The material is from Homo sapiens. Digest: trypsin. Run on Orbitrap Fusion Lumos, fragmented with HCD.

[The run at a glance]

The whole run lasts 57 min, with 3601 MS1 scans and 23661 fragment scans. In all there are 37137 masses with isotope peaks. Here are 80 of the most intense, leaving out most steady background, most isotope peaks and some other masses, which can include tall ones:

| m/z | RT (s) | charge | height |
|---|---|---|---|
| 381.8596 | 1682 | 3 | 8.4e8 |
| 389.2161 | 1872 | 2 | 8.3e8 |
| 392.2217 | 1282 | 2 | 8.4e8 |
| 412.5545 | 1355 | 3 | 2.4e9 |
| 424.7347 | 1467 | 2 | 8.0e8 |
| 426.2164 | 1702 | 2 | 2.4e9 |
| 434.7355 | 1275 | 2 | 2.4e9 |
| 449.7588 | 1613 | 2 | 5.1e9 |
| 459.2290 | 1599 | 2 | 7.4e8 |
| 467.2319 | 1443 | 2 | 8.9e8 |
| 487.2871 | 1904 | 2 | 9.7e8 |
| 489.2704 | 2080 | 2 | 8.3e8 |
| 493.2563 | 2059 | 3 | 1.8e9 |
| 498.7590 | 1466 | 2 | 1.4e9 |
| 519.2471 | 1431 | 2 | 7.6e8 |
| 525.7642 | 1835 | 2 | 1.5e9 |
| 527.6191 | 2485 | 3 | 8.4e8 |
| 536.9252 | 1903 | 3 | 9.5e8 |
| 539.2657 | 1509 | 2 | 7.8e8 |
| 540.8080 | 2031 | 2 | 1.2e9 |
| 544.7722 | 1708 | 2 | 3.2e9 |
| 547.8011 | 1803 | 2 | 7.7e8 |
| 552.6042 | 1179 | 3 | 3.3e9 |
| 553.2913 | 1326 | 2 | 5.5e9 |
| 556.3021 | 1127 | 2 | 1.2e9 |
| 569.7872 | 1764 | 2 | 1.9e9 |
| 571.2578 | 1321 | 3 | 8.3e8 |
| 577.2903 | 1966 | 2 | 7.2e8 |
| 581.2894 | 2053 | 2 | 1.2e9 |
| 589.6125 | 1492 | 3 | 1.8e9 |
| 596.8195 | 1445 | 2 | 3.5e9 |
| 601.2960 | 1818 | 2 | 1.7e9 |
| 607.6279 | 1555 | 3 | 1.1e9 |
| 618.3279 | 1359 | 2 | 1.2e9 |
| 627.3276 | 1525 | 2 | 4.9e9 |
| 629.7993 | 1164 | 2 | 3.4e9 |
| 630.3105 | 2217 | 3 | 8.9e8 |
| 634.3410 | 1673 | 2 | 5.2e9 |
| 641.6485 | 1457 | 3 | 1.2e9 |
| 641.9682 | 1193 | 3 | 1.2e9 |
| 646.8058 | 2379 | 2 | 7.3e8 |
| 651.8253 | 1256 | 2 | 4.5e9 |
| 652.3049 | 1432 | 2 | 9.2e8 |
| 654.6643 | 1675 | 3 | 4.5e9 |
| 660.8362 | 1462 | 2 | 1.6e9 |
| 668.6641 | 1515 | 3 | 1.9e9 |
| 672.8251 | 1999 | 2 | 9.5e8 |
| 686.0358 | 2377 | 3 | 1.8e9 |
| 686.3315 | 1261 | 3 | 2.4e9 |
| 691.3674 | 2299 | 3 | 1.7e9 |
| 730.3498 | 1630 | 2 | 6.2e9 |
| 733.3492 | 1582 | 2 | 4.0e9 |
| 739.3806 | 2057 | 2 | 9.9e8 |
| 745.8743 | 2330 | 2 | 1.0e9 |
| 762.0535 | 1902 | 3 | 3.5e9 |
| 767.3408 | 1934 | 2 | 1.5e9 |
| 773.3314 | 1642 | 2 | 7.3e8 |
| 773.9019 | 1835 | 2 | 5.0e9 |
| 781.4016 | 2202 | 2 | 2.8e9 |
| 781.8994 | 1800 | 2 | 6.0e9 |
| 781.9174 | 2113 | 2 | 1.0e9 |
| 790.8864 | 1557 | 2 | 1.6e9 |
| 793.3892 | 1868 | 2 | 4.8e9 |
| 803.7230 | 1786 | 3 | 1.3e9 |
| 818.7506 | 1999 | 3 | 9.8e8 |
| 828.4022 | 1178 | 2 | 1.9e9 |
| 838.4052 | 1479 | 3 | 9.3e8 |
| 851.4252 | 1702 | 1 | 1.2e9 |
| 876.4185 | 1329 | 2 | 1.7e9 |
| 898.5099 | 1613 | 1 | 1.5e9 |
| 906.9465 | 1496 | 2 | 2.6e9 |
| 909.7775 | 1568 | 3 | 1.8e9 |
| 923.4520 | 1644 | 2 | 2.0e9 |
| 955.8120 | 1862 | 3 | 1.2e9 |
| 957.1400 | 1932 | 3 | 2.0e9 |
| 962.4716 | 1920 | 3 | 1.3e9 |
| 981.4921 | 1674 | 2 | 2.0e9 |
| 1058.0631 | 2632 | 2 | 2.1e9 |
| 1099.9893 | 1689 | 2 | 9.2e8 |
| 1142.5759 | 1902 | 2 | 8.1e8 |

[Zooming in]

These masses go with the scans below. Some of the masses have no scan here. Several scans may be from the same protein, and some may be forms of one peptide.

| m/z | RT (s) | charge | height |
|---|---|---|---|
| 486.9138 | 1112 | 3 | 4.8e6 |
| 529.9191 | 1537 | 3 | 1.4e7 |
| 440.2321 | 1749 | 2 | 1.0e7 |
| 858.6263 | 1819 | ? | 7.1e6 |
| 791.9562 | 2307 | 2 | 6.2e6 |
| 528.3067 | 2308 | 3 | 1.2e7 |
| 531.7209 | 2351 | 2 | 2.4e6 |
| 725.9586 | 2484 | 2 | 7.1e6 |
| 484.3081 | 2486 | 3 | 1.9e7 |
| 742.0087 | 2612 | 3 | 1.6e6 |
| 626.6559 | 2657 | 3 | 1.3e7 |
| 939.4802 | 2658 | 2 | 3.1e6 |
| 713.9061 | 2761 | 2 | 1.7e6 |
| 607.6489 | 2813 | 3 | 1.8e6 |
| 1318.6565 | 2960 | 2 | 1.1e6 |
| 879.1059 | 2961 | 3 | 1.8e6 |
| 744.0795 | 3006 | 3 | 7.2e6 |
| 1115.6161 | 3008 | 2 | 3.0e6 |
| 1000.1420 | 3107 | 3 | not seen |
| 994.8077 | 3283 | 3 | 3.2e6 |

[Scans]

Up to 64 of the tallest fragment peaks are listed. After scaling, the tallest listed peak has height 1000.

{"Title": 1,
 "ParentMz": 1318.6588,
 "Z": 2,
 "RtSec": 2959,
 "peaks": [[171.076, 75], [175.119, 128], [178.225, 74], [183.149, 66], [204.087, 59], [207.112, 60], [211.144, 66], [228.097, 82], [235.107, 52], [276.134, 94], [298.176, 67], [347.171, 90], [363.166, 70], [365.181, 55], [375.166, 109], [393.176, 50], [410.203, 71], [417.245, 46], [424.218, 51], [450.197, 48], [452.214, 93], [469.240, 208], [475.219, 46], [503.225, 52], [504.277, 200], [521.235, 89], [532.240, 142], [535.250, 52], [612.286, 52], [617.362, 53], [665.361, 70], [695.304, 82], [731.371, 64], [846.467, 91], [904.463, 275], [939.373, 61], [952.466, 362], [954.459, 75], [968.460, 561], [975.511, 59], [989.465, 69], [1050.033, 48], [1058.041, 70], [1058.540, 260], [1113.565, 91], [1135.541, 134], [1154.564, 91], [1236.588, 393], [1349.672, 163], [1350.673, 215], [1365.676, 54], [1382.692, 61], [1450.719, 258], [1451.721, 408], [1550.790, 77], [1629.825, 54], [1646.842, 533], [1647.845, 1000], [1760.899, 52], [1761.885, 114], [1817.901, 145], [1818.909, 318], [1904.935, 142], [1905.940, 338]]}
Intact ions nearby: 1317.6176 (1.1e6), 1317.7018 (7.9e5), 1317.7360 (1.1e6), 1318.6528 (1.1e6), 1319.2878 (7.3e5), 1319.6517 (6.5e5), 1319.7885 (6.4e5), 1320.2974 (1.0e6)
Call: ASSFQPISGNPVTLTC[+57.0215]ETQLSLER isolated at M+1
P(correct): 0.99
Close rivals: none
Ions assigned:
mz,ion
1647.845,y14 isotope
1646.842,y14
1451.721,y12 isotope
1236.588,y10
1905.940,y17 isotope
1818.909,y16 isotope
1058.540,y19^2 isotope
1450.719,y12
1350.673,y11 isotope
469.240,PISGN internal
504.277,y4
1349.672,y11
1817.901,y16
1904.935,y17
1135.541,y9
175.119,y1
375.166,b4-H2O
846.467,y7
1113.565,y20-NH3^2
521.235,b5
228.097,b3-H2O
1058.041,y19^2
363.166,SFQ internal
989.465,b10
298.176,PIS internal
731.371,b7
1382.692,b14-NH3
975.511,y8
365.181,a4
1629.825,y14-NH3
617.362,y5
503.225,b5-H2O
393.176,b4
450.197,SSFQ internal
417.245,y3

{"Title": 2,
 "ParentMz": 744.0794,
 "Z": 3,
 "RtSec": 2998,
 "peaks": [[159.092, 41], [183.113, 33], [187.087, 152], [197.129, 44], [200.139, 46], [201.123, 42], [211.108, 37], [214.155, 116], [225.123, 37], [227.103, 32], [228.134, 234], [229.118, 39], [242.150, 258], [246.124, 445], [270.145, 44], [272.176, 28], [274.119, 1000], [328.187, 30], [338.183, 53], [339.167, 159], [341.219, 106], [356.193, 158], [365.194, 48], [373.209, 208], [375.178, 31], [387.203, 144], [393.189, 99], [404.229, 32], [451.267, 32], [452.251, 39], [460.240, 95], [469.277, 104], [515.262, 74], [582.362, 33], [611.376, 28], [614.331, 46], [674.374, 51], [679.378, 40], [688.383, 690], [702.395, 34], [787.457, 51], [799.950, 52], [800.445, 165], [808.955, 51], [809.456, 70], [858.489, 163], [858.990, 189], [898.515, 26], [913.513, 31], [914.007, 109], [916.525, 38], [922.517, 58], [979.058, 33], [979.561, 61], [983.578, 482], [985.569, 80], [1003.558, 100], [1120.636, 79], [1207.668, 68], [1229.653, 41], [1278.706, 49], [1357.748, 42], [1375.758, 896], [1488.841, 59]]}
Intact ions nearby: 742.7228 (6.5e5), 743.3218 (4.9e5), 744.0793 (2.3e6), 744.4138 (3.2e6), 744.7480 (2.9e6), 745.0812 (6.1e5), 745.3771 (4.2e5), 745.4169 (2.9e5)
Call: SWIQVQIPASHPVLTLSPEK
P(correct): 0.99
Close rivals: none
Ions assigned:
mz,ion
274.119,b2
1375.758,y13
688.383,y13^2
983.578,y9
246.124,a2
242.150,IQ internal
228.134,QV internal
373.209,y3
858.990,y16^2 isotope
800.445,y15-NH3^2
858.489,y16^2
356.193,QVQ internal
387.203,b3
214.155,IQ-CO internal
914.007,y17-NH3^2
341.219,IQV internal
469.277,IQVQ internal
393.189,PASH internal
460.240,y4
1120.636,y10
515.262,b4
809.456,y15^2 isotope
1207.668,y11
979.561,y18^2 isotope
1488.841,y14
922.517,y17^2
799.950,y15-H2O^2
787.457,y7
674.374,y6
808.955,y15^2
1278.706,y12
200.139,QV-CO internal
614.331,b5
197.129,PV internal
1357.748,y13-H2O
201.123,LS internal
159.092,immonium W
1229.653,b11-H2O
679.378,y13-H2O^2
979.058,y18^2
183.113,LS-H2O internal
227.103,PE internal
913.513,y17-H2O^2
611.376,PVLTLS internal

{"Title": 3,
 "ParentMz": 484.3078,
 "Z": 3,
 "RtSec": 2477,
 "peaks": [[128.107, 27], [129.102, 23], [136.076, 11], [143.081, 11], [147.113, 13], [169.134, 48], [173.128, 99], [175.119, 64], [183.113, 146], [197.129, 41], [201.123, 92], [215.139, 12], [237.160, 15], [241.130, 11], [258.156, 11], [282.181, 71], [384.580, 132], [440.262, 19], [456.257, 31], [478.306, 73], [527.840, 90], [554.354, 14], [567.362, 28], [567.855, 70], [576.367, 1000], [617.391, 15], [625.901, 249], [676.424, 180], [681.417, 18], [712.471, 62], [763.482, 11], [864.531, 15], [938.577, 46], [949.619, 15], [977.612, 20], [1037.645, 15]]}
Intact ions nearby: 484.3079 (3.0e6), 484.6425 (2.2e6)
Call: VTVPVSRPILTLR
P(correct): 0.99
Close rivals: none
Ions assigned:
mz,ion
576.367,y10^2
625.901,y11^2
676.424,y12^2
183.113,b2-H2O
384.580,y10^3
173.128,a2
201.123,b2
527.840,y9^2
478.306,y8^2
282.181,b3-H2O
567.855,y10-NH3^2
175.119,y1
712.471,y6
169.134,VP-CO internal
938.577,y8-NH3
197.129,VP internal
567.362,y10-H2O^2
440.262,PVSR internal
1037.645,y9-NH3
617.391,y11-NH3^2
215.139,LT internal

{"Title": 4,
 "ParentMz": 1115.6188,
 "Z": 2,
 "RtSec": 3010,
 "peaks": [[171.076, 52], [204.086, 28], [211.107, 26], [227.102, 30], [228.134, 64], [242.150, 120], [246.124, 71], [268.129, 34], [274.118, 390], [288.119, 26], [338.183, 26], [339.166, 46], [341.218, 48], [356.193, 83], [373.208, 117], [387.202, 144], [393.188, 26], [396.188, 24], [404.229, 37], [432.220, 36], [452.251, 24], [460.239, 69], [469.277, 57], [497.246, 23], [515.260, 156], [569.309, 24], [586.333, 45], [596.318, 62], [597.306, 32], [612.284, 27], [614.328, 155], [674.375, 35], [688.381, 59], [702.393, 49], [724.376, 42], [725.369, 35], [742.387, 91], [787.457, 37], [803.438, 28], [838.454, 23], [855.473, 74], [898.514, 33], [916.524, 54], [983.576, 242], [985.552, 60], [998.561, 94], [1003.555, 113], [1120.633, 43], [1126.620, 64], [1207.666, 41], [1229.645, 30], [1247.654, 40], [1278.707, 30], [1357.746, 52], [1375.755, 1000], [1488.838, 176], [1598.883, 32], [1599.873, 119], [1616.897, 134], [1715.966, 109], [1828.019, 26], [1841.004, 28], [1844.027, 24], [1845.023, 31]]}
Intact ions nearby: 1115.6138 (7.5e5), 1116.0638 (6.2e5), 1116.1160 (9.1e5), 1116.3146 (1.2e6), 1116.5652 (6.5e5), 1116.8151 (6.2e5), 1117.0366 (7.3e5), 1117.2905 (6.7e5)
Same neutral mass as scan 2, in a different charge state and at about the same time. Recurring here: that scan's y7, y9, y10, y11, y12, y13, y13^2 and y14.
Call: SWIQVQIPASHPVLTLSPEK
P(correct): 0.99
Close rivals: none
Ions assigned:
mz,ion
1375.755,y13
274.118,b2
983.576,y9
1488.838,y14
515.260,b4
614.328,b5
387.202,b3
1616.897,y15
242.150,IQ internal
1599.873,y15-NH3
373.208,y3
1715.966,y16
742.387,b6
356.193,QVQ internal
855.473,b7
246.124,a2
460.239,y4
228.134,QV internal
596.318,b5-H2O
688.381,y13^2
469.277,IQVQ internal
1357.746,y13-H2O
341.218,IQV internal
586.333,a5
1120.633,y10
724.376,b6-H2O
1207.666,y11
1247.654,b11
787.457,y7
674.375,y6
597.306,b5-NH3
1598.883,y15-H2O
1845.023,y17 isotope
1229.645,b11-H2O
227.102,PE internal
1278.707,y12
1841.004,b17-NH3
393.188,PASH internal
1844.027,y17
497.246,b4-H2O

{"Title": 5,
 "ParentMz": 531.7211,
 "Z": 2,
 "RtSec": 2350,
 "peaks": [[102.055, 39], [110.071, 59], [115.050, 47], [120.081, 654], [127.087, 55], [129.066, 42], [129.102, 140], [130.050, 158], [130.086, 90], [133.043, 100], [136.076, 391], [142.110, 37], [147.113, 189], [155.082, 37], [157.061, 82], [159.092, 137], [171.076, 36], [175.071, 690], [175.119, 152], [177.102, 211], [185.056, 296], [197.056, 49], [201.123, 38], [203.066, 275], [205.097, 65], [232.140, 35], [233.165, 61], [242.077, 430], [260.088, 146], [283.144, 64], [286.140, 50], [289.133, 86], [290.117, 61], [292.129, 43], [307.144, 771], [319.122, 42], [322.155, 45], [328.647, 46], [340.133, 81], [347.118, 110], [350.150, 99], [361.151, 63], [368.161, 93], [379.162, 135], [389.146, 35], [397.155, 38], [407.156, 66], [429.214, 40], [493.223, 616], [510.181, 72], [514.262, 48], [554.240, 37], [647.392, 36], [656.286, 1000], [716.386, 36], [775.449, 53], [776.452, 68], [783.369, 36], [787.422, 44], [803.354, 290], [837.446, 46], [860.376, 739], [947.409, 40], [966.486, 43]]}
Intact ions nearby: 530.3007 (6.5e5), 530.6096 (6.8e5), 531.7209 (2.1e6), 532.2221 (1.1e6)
Call: DSGFYWC[+57.0215]K
P(correct): 0.99
Close rivals: none
Ions assigned:
mz,ion
656.286,y4
307.144,y2
860.376,y6
175.071,a2
120.081,immonium F
493.223,y3
242.077,b3-H2O
136.076,immonium Y
185.056,b2-H2O
803.354,y5
203.066,b2
177.102,GF-CO internal
147.113,y1
260.088,b3
129.102,y1-H2O
159.092,immonium W
379.162,a4
347.118,WC[+57.0215] internal
133.043,immonium C(cam)
350.150,YW internal
368.161,GFY internal
130.086,y1-NH3
289.133,y2-H2O
510.181,YWC[+57.0215] internal
407.156,b4
205.097,GF internal
290.117,y2-NH3
328.647,y4^2
322.155,YW-CO internal
292.129,SGF internal
319.122,WC[+57.0215]-CO internal
947.409,y7
554.240,GFYW internal
389.146,b4-H2O

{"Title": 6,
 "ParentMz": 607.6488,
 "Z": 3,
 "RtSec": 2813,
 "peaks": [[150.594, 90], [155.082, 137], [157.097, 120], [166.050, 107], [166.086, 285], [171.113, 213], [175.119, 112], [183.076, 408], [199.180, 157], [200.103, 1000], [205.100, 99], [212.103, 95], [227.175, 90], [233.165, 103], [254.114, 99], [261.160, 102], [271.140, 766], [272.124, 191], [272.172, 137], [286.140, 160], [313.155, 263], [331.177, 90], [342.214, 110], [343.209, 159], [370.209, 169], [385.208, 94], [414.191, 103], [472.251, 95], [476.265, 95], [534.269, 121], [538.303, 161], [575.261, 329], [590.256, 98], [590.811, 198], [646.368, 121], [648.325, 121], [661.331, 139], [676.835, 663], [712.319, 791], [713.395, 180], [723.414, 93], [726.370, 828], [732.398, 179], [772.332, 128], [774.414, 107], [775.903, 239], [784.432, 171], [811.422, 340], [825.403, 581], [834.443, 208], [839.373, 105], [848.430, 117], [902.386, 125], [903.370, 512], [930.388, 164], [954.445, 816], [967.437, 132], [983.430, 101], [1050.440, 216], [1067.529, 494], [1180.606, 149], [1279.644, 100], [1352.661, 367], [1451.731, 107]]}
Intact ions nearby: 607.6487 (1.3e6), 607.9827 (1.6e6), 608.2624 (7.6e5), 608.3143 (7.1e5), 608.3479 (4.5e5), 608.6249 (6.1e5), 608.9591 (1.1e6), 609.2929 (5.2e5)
Call: AQAVVGDLLELHCEAPR
P(correct): 0.99
Close rivals: none
Ions assigned:
mz,ion
200.103,b2
726.370,y13^2
954.445,y8
712.319,y6
271.140,b3
676.835,y12^2
825.403,y7
1067.529,y9
183.076,b2-NH3
1352.661,y12
811.422,y15^2
575.261,y5
775.903,y14^2
171.113,AV internal
590.811,y10^2
272.124,VGD internal
370.209,b4
286.140,GDL internal
343.209,y3
199.180,LL-CO internal
1180.606,y10
272.172,y2
534.269,y9^2
648.325,y11^2
157.097,VG internal
175.119,y1
342.214,a4
1451.731,y13
254.114,b3-NH3
472.251,y4
385.208,VGDL internal
227.175,LL internal

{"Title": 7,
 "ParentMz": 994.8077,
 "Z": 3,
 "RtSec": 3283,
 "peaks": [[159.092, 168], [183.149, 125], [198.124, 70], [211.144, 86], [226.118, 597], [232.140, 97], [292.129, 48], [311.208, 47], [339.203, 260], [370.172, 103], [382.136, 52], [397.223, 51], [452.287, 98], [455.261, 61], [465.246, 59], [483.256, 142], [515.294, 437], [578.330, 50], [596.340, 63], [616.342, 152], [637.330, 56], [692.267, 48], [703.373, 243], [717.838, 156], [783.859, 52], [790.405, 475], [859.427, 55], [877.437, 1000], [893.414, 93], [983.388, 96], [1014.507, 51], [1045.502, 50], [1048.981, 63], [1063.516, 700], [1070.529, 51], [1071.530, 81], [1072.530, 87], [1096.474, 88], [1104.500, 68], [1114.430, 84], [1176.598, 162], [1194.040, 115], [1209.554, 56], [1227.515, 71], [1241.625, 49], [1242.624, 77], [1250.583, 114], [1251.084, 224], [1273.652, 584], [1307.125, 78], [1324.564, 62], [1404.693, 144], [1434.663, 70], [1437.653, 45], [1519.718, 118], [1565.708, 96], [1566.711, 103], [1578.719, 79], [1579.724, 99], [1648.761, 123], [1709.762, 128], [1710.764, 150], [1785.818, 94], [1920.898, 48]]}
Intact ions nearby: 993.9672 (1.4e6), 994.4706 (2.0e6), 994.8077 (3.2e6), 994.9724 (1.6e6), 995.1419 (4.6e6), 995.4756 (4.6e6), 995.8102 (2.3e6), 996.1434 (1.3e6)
Call: GSPQILYQFYHEDMPLWSSSTPSVGR
P(correct): 0.99
Close rivals: none
Ions assigned:
mz,ion
877.437,y9
1063.516,y10
226.118,PQ internal
1273.652,y12
790.405,y8
515.294,y5
339.203,PQI internal
703.373,y7
1251.084,y21^2 isotope
159.092,immonium W
1176.598,y11
616.342,y6
1710.764,b14 isotope
1404.693,y13
483.256,b5
1709.762,b14
183.149,PL-CO internal
1648.761,y15
1519.718,y14
1194.040,y20^2
1250.583,y21^2
370.172,b4
1579.724,b13 isotope
452.287,PQIL internal
232.140,y2
1785.818,y16
893.414,y16^2
211.144,PL internal
1578.719,b13
1307.125,y22^2
198.124,PQ-CO internal
596.340,b6
455.261,a5
465.246,b5-H2O
637.330,y12^2
859.427,y9-H2O
382.136,HED internal
397.223,PLW internal
578.330,b6-H2O
1045.502,y10-H2O
292.129,YQ internal

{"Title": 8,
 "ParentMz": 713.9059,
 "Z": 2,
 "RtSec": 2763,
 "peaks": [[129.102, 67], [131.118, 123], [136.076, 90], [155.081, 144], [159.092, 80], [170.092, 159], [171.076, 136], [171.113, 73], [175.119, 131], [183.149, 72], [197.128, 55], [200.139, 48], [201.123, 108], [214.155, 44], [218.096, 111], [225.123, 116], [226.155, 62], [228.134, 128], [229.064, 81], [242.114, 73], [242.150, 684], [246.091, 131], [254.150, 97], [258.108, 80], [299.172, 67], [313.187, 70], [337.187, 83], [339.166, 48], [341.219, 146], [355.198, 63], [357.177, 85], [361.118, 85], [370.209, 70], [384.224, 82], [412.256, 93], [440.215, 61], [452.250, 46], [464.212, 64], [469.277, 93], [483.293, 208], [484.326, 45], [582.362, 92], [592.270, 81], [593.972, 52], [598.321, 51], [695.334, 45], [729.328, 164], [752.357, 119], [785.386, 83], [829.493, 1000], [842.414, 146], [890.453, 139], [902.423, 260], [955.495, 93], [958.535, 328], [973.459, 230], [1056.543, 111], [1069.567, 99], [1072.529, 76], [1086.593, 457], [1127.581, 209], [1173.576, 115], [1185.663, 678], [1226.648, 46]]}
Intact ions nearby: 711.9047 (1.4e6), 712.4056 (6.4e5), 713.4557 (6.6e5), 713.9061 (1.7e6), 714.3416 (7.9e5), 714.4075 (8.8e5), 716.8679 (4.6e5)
Call: IQVQEPFTRPVL
P(correct): 0.90
Close rivals: none
Ions assigned:
mz,ion
829.493,y7
242.150,b2
1185.663,y10
1086.593,y9
958.535,y8
341.219,b3
228.134,QV internal
225.123,b2-NH3
1069.567,y9-NH3
469.277,b4
357.177,VQE internal
258.108,QE internal
197.128,PV internal
598.321,b5
339.166,VQE-H2O internal
200.139,QV-CO internal
452.250,b4-NH3
484.326,y4
214.155,a2

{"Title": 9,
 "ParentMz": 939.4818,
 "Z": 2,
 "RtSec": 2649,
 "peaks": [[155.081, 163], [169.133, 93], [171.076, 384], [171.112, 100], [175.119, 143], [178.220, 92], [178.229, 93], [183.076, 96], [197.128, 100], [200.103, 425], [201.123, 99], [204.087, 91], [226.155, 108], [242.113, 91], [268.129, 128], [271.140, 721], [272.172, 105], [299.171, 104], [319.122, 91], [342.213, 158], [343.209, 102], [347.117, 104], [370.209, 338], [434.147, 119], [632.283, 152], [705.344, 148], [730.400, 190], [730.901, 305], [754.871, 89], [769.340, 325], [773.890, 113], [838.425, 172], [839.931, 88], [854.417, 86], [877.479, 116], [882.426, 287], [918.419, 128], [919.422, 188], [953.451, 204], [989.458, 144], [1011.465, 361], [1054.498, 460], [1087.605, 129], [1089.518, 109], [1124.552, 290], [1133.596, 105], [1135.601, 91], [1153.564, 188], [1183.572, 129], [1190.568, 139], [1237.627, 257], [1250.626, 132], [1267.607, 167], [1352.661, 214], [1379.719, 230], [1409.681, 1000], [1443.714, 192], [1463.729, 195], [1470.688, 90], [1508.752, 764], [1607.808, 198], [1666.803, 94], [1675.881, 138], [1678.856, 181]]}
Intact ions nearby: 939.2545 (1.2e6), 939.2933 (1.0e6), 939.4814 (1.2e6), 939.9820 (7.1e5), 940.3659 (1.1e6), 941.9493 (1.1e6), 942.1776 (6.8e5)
Against scan 6, the neutral mass is about 57.02 Da heavier. Shared peaks include scan 6's b2, b3, b4, y1, y2 and y3. Moved by the same mass: scan 6's y5 to 632.283, y6 to 769.340, y7 to 882.426, y8 to 1011.465, y9 to 1124.552.
Call: AQAVVGDLLELHC[+57.0215]EAPR
P(correct): 0.99
Close rivals: none
Ions assigned:
mz,ion
1409.681,y12
1508.752,y13
271.140,b3
200.103,b2
1011.465,y8
370.209,b4
769.340,y6
1124.552,y9
882.426,y7
1237.627,y10
1352.661,y11
1607.808,y14
1678.856,y15
342.213,a4
632.283,y5
705.344,y12^2
175.119,y1
272.172,y2
299.171,QAV internal
343.209,y3
171.112,AV internal
183.076,b2-NH3
839.931,y15^2

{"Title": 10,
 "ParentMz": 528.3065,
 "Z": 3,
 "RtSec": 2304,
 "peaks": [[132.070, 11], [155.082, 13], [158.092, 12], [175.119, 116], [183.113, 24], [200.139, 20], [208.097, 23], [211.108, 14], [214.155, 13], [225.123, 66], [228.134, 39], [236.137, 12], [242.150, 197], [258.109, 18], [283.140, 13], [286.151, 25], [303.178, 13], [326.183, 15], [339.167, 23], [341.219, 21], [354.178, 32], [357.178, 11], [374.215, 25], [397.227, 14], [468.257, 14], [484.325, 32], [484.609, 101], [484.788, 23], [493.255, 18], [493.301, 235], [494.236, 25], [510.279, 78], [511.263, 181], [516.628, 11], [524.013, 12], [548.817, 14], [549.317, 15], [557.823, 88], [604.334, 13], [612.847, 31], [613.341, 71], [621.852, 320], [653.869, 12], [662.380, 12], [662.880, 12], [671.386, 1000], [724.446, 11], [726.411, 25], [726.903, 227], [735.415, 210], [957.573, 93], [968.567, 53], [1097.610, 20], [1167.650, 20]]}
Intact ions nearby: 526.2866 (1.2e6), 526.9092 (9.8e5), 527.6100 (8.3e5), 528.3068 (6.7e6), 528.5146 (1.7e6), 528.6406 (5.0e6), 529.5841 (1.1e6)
Call: IQVQEPFTRPVLR
P(correct): 0.99
Close rivals: none
Ions assigned:
mz,ion
671.386,y11^2
621.852,y10^2
493.301,y8^2
726.903,y12-NH3^2
735.415,y12^2
242.150,b2
175.119,y1
557.823,y9^2
613.341,y10-NH3^2
225.123,b2-NH3
968.567,y8-NH3
228.134,QV internal
484.325,y4
612.847,y10-H2O^2
726.411,y12-H2O^2
339.167,VQE-H2O internal
484.788,y8-NH3^2
341.219,b3
200.139,QV-CO internal
1097.610,y9-NH3
258.109,QE internal
549.317,y9-H2O^2 isotope
548.817,y9-H2O^2
214.155,a2
158.092,y1-NH3
662.880,y11-H2O^2 isotope
662.380,y11-H2O^2
357.178,VQE internal
724.446,y6-NH3

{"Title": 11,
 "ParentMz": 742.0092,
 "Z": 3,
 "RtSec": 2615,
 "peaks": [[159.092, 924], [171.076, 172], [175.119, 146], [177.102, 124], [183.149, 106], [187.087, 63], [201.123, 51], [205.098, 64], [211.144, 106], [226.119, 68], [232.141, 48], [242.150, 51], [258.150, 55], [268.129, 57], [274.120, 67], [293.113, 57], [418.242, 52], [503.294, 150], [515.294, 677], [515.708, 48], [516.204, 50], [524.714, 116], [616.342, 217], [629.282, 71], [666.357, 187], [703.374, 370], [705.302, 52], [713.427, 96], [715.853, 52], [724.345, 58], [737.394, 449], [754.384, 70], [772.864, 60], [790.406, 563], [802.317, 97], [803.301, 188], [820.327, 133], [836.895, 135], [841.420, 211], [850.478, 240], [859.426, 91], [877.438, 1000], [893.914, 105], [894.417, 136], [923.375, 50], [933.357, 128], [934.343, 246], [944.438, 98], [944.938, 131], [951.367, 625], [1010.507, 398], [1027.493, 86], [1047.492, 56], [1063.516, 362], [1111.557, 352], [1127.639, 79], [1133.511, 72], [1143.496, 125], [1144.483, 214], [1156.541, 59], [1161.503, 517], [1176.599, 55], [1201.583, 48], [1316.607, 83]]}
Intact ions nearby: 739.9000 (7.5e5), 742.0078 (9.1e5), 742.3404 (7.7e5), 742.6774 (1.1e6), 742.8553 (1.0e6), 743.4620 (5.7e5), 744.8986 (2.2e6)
Relative to scan 7, the neutral mass is about 758.40 Da lighter. The peaks in common include that scan's y2, y5, y6, y7, y8, y9, y10 and y11. Moved by the same mass: that scan's b13 to 820.327 (b6 here), b14 to 951.367 (b7 here).
Call: QFYHEDMPLWSSSTPSVGR
P(correct): 0.99
Close rivals: none
Ions assigned:
mz,ion
877.438,y9
159.092,immonium W
515.294,y5
951.367,b7
790.406,y8
1161.503,b9
703.374,y7
1063.516,y10
934.343,b7-NH3
616.342,y6
1144.483,b9-NH3
803.301,b6-NH3
175.119,y1
820.327,b6
933.357,b7-H2O
1143.496,b9-H2O
524.714,b8^2
183.149,PL-CO internal
211.144,PL internal
802.317,b6-H2O
859.426,y9-H2O
1133.511,a9
274.120,WS internal
258.150,y5^2
1176.599,y11
418.242,y4
705.302,b5
923.375,a7
516.204,b8-NH3^2
232.141,y2
515.708,b8-H2O^2

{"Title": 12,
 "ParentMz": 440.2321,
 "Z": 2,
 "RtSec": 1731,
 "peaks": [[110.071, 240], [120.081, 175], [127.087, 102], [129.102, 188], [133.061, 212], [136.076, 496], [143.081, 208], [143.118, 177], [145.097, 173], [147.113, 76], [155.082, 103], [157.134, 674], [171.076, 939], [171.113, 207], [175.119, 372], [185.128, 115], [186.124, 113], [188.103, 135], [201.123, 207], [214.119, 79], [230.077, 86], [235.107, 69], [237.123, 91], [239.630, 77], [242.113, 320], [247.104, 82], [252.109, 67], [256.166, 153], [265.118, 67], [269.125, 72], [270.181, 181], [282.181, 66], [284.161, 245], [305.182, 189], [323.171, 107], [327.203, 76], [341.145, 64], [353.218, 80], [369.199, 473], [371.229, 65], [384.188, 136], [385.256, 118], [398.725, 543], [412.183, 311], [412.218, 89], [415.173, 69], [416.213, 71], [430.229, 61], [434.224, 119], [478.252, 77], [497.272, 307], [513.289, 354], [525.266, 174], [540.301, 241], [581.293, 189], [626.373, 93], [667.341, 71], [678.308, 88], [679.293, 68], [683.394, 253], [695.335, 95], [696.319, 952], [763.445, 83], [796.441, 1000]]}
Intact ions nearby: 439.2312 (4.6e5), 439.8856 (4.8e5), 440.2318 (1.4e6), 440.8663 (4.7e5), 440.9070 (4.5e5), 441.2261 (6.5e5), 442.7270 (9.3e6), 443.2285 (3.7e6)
Call: ALNFEGTK
P(correct): 0.90
Close rivals: none
Ions assigned:
mz,ion
157.134,a2
581.293,y5
305.182,y3
129.102,y1-H2O
120.081,immonium F
434.224,y4
185.128,b2
695.335,y6
678.308,y6-NH3
147.113,y1
416.213,y4-H2O

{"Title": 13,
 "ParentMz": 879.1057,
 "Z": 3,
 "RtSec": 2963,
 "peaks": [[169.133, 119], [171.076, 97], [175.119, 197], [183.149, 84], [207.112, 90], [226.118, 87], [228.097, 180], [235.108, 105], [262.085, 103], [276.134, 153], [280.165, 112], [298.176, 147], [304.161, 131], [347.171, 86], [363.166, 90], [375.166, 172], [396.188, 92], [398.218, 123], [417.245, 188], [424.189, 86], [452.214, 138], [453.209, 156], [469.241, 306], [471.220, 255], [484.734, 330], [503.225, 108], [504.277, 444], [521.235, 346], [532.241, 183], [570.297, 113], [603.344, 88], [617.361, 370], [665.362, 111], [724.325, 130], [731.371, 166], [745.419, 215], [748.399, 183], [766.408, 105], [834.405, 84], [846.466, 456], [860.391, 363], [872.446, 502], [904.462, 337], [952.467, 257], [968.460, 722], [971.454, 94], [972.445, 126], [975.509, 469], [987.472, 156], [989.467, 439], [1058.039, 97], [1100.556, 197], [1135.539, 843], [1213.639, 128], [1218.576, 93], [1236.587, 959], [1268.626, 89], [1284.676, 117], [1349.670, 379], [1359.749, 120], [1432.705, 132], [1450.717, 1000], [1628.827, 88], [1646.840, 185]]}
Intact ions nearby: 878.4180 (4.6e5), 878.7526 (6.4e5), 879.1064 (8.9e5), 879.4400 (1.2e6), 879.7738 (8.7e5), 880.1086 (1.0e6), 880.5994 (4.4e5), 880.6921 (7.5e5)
Call: ASSFQPISGNPVTLTC[+57.0215]ETQLSLER
P(correct): 0.99
Close rivals: none
Ions assigned:
mz,ion
1450.717,y12
1236.587,y10
1135.539,y9
975.509,y8
846.466,y7
504.277,y4
989.467,b10
1349.670,y11
617.361,y5
521.235,b5
469.241,PISGN internal
745.419,y6
175.119,y1
417.245,y3
1646.840,y14
228.097,b3-H2O
375.166,b4-H2O
731.371,b7
276.134,FQ internal
298.176,PIS internal
1432.705,y12-H2O
304.161,y2
972.445,b10-NH3
280.165,PIS-H2O internal
503.225,b5-H2O
235.108,SF internal
262.085,TC[+57.0215] internal
1058.039,y19^2
971.454,b10-H2O
1218.576,y10-H2O
363.166,SFQ internal
207.112,SF-CO internal
1268.626,b13-H2O
1628.827,y14-H2O
226.118,QP internal

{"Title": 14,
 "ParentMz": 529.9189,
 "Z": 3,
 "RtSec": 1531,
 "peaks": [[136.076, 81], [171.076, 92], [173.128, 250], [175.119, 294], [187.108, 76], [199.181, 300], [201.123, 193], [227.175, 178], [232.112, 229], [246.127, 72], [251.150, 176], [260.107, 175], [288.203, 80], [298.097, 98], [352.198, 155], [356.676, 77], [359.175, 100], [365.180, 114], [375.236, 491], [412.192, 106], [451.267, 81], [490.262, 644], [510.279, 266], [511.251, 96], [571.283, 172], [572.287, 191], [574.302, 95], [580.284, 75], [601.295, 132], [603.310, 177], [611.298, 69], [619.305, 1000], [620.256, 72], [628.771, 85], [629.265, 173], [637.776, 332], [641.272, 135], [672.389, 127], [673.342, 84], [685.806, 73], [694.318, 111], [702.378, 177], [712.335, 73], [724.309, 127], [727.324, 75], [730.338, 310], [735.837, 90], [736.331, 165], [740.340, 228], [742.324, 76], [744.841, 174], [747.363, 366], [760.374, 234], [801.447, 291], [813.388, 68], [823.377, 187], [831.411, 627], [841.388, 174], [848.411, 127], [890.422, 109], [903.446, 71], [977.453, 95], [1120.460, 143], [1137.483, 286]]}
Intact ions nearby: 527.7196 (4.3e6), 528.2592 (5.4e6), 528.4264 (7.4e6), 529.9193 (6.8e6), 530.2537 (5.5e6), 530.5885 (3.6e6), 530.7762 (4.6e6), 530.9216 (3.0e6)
Call: VTLHC[+57.0215]ETQEDSLR
P(correct): 0.99
Close rivals: none
Ions assigned:
mz,ion
619.305,y5
490.262,y4
375.236,y3
747.363,y6
637.776,y10^2
730.338,y6-NH3
175.119,y1
1137.483,y9
173.128,a2
740.340,b6
201.123,b2
823.377,b7-H2O
251.150,LH internal
841.388,b7
744.841,y12^2
629.265,y10-NH3^2
736.331,y12-NH3^2
352.198,TLH internal
1120.460,y9-NH3
601.295,y5-H2O
848.411,y7
365.180,y6-H2O^2
694.318,y11^2
412.192,b7-H2O^2
298.097,HC[+57.0215] internal
977.453,y8
735.837,y12-H2O^2
628.771,y10-H2O^2
451.267,b4
288.203,y2
685.806,y11-NH3^2
611.298,b5
813.388,a7

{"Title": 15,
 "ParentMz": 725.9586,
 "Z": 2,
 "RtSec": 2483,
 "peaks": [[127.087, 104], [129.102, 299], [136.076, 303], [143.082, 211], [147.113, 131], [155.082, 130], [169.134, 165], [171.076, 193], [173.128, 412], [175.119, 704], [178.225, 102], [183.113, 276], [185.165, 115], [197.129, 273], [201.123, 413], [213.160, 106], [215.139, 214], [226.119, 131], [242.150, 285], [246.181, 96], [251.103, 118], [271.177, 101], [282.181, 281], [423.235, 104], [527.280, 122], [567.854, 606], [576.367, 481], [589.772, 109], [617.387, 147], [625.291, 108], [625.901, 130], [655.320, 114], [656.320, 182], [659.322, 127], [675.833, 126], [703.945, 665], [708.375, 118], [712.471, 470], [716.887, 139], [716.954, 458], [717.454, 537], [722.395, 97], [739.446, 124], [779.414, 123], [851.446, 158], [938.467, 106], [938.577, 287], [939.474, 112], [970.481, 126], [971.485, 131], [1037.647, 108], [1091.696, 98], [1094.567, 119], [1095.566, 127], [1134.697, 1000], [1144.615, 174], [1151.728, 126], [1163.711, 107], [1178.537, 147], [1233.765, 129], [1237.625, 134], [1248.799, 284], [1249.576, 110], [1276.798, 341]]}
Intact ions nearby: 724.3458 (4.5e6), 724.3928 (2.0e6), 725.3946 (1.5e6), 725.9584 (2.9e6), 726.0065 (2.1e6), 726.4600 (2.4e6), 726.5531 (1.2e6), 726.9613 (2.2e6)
The same neutral mass as scan 3, in a different charge state and at about the same time. Shared peaks include that scan's b2, y1, y6, y10^2 and y11^2.
Call: VTVPVSRPILTLR
P(correct): 0.90
Close rivals: none
Ions assigned:
mz,ion
1134.697,y10-NH3
175.119,y1
567.854,y10-NH3^2
717.454,parent-H2O^2 isotope
576.367,y10^2
712.471,y6
716.954,parent-H2O^2
201.123,b2
173.128,a2
1276.798,b12
938.577,y8-NH3
1248.799,a12
282.181,b3-H2O
183.113,b2-H2O
197.129,VP internal
215.139,LT internal
169.134,VP-CO internal
617.387,y11-NH3^2
625.901,y11^2
1233.765,y11-NH3
1151.728,y10
739.446,b7
1037.647,y9-NH3
1163.711,b11
271.177,y2-NH3

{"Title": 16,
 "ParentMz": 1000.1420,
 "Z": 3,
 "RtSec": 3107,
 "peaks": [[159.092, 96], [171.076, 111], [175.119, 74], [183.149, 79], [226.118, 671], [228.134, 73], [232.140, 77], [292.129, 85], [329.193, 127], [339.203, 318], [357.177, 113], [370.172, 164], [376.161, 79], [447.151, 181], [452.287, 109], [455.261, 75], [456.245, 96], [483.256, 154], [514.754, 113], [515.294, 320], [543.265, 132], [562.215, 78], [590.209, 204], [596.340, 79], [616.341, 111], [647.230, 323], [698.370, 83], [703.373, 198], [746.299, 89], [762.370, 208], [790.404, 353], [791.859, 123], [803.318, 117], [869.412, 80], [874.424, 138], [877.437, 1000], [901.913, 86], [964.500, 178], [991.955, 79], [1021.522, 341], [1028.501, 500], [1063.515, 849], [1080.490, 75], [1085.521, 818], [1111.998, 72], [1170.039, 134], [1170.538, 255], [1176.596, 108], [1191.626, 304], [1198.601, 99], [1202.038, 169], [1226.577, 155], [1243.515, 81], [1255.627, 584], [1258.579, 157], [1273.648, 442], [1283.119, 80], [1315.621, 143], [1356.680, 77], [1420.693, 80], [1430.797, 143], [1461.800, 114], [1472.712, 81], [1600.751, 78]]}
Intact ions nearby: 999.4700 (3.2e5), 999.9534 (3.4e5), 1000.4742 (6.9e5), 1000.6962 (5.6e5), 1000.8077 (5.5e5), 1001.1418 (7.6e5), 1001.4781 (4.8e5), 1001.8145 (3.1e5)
Relative to scan 7, the neutral mass is about 16.00 Da heavier. Recurring here: scan 7's y5, y6, y7, y8, y9, y10, y11 and y12. Moved by the same mass, divided by the ion's charge: that scan's y13 to 1420.693, y20^2 to 1202.038, y21^2 to 1258.579.
Call: GSPQILYQFYHEDM[+15.9949]PLWSSSTPSVGR
P(correct): 0.99
Close rivals: none
Ions assigned:
mz,ion
877.437,y9
1063.515,y10
226.118,PQ internal
1273.648,y12
790.404,y8
515.294,y5
339.203,PQI internal
1170.538,y20-CH4SO^2 isotope
703.373,y7
1202.038,y20^2
370.172,b4
1258.579,y21^2
1226.577,y21-CH4SO^2
483.256,b5
1170.039,y20-CH4SO^2
616.341,y6
452.287,PQIL internal
1176.596,y11
159.092,immonium W
292.129,YQ internal
1420.693,y13
596.340,b6
1600.751,y15-CH4SO
232.140,y2
455.261,a5
175.119,y1
1111.998,y19-NH3^2

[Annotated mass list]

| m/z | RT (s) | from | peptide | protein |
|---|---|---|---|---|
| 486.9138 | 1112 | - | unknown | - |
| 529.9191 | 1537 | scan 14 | VTLHC[+57.0215]ETQEDSLR | FCRL5 |
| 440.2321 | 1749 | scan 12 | ALNFEGTK | FCRL5 |
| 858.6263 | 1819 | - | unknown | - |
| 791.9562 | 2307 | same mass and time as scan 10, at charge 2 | IQVQEPFTRPVLR | FCRL5 |
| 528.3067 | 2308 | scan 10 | IQVQEPFTRPVLR | FCRL5 |
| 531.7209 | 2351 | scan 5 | DSGFYWC[+57.0215]K | FCRL5 |
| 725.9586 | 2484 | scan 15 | VTVPVSRPILTLR | FCRL5 |
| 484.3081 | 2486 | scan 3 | VTVPVSRPILTLR | FCRL5 |
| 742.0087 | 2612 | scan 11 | QFYHEDMPLWSSSTPSVGR | FCRL5 |
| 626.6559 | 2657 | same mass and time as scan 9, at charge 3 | AQAVVGDLLELHC[+57.0215]EAPR | FCRL5 |
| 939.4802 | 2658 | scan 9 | AQAVVGDLLELHC[+57.0215]EAPR | FCRL5 |
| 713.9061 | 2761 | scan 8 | IQVQEPFTRPVL | FCRL5 |
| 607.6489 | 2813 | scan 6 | AQAVVGDLLELHCEAPR | FCRL5 |
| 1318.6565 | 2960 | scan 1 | ASSFQPISGNPVTLTC[+57.0215]ETQLSLER isolated at M+1 | FCRL5 |
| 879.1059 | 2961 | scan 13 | ASSFQPISGNPVTLTC[+57.0215]ETQLSLER | FCRL5 |
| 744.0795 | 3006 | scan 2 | SWIQVQIPASHPVLTLSPEK | FCRL5 |
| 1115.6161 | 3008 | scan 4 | SWIQVQIPASHPVLTLSPEK | FCRL5 |
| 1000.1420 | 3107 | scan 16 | GSPQILYQFYHEDM[+15.9949]PLWSSSTPSVGR | FCRL5 |
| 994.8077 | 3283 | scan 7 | GSPQILYQFYHEDMPLWSSSTPSVGR | FCRL5 |

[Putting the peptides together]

- Scans 1, 2, 3, 4, 5, 6, 7, 8, 9, 10, 11, 12, 13, 14, 15 and 16: 11 peptides of Fc receptor-like protein 5 (FCRL5, Q96RD9). These scans cover residues 183-219, 254-261, 276-316, 499-524, 559-571 and 575-591 of its 977 residues.